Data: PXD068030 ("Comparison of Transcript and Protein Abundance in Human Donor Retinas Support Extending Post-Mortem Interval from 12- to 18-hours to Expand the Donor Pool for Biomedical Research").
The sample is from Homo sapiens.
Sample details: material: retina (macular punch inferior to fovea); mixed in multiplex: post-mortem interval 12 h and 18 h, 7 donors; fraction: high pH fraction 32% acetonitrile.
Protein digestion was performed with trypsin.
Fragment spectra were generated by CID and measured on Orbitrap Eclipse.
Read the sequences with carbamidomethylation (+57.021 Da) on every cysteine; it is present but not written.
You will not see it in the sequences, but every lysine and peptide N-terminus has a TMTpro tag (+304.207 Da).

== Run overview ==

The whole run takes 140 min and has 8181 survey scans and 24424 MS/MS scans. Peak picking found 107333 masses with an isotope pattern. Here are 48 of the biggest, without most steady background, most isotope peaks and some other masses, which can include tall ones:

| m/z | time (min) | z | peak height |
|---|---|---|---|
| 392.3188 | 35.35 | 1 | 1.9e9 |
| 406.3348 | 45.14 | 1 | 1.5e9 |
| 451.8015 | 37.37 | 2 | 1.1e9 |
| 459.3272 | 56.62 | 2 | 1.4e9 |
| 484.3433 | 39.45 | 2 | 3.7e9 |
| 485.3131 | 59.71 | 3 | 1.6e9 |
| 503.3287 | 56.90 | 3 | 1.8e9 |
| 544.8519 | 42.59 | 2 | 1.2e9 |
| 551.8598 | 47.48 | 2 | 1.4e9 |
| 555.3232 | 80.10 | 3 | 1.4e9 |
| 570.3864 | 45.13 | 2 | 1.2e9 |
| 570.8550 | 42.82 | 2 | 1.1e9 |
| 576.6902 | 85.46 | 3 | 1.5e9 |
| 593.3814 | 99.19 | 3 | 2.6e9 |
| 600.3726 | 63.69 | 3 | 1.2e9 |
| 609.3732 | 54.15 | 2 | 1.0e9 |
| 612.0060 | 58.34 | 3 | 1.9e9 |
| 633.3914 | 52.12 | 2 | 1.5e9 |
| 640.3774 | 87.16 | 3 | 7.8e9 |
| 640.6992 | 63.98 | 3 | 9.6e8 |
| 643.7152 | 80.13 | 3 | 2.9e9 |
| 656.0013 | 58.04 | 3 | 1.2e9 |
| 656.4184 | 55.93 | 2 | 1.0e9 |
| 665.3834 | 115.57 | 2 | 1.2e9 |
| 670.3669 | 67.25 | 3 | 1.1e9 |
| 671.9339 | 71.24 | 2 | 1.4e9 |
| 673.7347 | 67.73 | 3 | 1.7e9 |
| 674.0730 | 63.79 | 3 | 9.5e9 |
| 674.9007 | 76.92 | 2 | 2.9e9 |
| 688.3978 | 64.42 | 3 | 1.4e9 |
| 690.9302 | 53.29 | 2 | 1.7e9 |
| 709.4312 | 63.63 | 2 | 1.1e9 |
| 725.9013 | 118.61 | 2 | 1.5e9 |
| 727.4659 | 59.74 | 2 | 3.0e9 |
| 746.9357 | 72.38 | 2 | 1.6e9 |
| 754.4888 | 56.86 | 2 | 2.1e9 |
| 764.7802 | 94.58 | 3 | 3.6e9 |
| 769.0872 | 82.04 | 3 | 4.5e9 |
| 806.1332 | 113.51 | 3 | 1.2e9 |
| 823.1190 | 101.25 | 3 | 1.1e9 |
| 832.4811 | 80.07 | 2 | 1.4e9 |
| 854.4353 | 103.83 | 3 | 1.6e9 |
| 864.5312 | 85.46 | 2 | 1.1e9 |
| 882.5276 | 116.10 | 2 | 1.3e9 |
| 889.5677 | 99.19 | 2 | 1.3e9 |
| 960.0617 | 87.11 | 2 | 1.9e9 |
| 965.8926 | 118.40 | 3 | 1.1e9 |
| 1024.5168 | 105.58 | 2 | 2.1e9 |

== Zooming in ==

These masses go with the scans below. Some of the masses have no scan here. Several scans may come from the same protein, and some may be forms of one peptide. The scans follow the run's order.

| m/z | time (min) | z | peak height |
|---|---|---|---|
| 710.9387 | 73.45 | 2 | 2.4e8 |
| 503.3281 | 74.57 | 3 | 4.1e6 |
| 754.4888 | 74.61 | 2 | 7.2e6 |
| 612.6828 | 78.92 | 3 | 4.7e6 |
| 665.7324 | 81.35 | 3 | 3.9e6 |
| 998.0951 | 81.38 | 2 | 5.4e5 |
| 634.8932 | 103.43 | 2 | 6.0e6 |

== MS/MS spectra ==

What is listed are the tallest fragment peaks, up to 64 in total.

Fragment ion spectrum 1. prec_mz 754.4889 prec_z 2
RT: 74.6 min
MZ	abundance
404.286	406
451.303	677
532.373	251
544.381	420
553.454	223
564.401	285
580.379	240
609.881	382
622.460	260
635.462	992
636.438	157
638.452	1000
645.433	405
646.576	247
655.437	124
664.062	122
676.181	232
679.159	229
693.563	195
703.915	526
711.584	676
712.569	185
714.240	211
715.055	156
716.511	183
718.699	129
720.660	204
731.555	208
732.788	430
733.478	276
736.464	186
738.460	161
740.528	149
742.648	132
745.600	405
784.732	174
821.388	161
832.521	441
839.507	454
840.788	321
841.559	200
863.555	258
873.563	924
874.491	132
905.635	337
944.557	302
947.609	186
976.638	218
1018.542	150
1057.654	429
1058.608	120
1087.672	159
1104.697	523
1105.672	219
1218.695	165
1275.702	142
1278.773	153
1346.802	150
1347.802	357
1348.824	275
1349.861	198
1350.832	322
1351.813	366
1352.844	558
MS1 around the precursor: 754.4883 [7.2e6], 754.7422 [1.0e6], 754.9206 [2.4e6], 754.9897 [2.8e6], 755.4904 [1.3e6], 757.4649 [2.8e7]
Match: VQLIDALK [0.99]
From: BBSome complex member BBS7 (BBS7, Q8IWZ6)
Fragment matches:
| m/z | ion |
|---|---|
| 635.462 | y3 |
| 873.563 | b5 |
| 451.303 | y1 |
| 1104.697 | y7 |
| 1057.654 | b7 |
| 404.286 | b1 |
| 645.433 | b3 |
| 944.557 | b6 |
| 564.401 | y2 |
| 863.555 | y5 |
| 976.638 | y6 |
| 1087.672 | y7-NH3 |
| 740.528 | b4-H2O |

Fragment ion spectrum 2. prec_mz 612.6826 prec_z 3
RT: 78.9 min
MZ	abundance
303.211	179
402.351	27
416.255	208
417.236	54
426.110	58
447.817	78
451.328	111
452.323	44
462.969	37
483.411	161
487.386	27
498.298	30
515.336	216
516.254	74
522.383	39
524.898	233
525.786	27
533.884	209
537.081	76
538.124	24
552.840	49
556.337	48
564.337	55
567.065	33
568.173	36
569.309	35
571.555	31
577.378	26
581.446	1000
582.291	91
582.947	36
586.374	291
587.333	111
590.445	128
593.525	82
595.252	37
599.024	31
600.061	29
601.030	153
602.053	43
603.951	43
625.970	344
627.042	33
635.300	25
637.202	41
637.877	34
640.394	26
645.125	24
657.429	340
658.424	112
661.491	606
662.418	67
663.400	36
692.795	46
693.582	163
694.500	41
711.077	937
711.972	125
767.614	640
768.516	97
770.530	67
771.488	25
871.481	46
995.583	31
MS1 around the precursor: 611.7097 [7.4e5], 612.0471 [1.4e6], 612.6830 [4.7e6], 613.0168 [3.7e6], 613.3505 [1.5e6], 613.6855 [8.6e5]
Match: SASLCAATLAAVLQR [0.90]
From: Hexokinase-2 (HK2, P52789)
Fragment matches:
| m/z | ion |
|---|---|
| 657.429 | y6 |
| 586.374 | y5 |
| 515.336 | y4 |
| 416.255 | y3 |
| 658.424 | y6+i |
| 587.333 | y11²⁺ |
| 663.400 | b4 |
| 995.583 | y10-H2O |
| 498.298 | y4-NH3 |
| 640.394 | y6-NH3 |

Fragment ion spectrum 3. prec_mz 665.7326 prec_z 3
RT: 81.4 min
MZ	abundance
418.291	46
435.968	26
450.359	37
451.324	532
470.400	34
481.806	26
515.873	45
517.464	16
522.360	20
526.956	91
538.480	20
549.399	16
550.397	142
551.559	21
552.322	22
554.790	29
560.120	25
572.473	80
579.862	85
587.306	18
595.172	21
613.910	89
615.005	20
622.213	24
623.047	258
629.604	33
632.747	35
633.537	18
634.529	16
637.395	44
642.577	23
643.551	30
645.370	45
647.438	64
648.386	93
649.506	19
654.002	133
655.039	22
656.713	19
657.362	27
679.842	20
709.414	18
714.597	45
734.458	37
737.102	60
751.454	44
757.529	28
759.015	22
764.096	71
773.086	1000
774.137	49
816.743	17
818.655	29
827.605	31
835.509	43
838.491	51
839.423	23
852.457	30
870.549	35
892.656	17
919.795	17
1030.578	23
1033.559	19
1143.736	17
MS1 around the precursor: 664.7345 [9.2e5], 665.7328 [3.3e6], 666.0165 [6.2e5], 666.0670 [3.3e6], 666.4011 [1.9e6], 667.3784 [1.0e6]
Match: IPLELCLTSNVK [0.99]
From: N6-Methyl-AMP deaminase (MAPDA, Q6DHV7)
Fragment matches:
| m/z | ion |
|---|---|
| 418.291 | b1 |
| 751.454 | y4 |
| 870.549 | b5 |
| 554.790 | y7-NH3²⁺ |
| 1030.578 | b6 |

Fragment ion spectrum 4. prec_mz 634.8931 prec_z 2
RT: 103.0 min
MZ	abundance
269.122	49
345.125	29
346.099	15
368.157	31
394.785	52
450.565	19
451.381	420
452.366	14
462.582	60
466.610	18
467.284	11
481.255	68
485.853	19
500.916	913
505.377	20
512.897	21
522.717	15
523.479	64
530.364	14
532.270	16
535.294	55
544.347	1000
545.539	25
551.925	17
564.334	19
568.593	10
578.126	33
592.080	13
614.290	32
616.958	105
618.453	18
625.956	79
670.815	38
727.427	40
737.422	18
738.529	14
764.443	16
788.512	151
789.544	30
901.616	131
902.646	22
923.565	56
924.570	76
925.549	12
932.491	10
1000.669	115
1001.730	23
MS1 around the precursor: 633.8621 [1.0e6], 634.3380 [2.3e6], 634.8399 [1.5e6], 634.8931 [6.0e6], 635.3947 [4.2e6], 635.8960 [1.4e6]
Match: TVLGILVSY [0.75]
From: S-arrestin (SAG, P10523), if the peptide is right
Fragment matches:
| m/z | ion |
|---|---|
| 788.512 | b5 |
| 901.616 | b6 |
| 1000.669 | b7 |
| 481.255 | y4 |
| 269.122 | y2 |
| 764.443 | y7 |

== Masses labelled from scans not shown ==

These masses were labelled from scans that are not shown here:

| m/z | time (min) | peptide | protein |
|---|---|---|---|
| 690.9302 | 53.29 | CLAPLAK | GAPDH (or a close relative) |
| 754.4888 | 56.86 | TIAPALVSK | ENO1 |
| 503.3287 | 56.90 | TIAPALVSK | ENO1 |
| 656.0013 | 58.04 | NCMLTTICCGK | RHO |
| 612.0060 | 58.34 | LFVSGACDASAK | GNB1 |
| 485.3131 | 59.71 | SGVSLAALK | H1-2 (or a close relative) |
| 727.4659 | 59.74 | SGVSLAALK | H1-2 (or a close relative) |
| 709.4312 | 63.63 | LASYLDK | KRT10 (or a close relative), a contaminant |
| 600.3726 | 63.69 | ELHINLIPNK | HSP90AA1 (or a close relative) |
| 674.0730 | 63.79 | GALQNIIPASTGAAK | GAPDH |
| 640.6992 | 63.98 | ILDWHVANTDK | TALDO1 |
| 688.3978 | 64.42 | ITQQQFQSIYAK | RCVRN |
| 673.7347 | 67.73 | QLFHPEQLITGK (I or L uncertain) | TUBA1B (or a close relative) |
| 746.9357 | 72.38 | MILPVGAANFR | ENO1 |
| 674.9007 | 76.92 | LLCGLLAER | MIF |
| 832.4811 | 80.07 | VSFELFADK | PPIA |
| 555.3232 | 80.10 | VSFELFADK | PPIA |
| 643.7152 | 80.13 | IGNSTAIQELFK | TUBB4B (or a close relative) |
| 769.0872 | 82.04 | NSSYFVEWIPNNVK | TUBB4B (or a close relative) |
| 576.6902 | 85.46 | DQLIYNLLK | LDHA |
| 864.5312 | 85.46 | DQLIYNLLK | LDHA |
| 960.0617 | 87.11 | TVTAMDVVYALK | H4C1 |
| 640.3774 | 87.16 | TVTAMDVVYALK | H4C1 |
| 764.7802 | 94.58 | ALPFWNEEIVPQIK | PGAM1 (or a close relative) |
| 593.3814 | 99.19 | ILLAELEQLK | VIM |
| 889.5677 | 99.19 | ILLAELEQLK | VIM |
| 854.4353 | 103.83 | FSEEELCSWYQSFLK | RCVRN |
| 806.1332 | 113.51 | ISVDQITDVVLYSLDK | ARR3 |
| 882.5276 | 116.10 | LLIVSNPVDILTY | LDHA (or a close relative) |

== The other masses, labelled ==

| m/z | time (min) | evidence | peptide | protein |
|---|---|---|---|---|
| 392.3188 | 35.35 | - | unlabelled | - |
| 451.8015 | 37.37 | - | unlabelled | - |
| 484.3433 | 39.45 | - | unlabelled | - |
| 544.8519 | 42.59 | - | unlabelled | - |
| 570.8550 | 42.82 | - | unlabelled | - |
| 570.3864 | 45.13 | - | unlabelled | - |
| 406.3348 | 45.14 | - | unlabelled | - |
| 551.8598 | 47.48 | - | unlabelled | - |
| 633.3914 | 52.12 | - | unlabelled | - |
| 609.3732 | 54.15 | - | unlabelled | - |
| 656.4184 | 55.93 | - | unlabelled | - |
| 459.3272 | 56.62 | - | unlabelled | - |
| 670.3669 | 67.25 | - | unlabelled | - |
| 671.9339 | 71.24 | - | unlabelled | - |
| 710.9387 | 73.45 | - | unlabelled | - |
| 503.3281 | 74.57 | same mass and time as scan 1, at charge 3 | VQLIDALK | BBS7 |
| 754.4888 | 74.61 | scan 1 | VQLIDALK | BBS7 |
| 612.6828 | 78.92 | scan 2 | SASLCAATLAAVLQR | HK2 |
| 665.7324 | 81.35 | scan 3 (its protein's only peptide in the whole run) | IPLELCLTSNVK | MAPDA (rests on one peptide) |
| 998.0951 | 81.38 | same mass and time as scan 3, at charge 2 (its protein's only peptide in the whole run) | IPLELCLTSNVK | MAPDA (rests on one peptide) |
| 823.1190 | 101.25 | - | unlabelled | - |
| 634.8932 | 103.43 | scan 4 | TVLGILVSY (uncertain) | SAG, if the peptide is right |
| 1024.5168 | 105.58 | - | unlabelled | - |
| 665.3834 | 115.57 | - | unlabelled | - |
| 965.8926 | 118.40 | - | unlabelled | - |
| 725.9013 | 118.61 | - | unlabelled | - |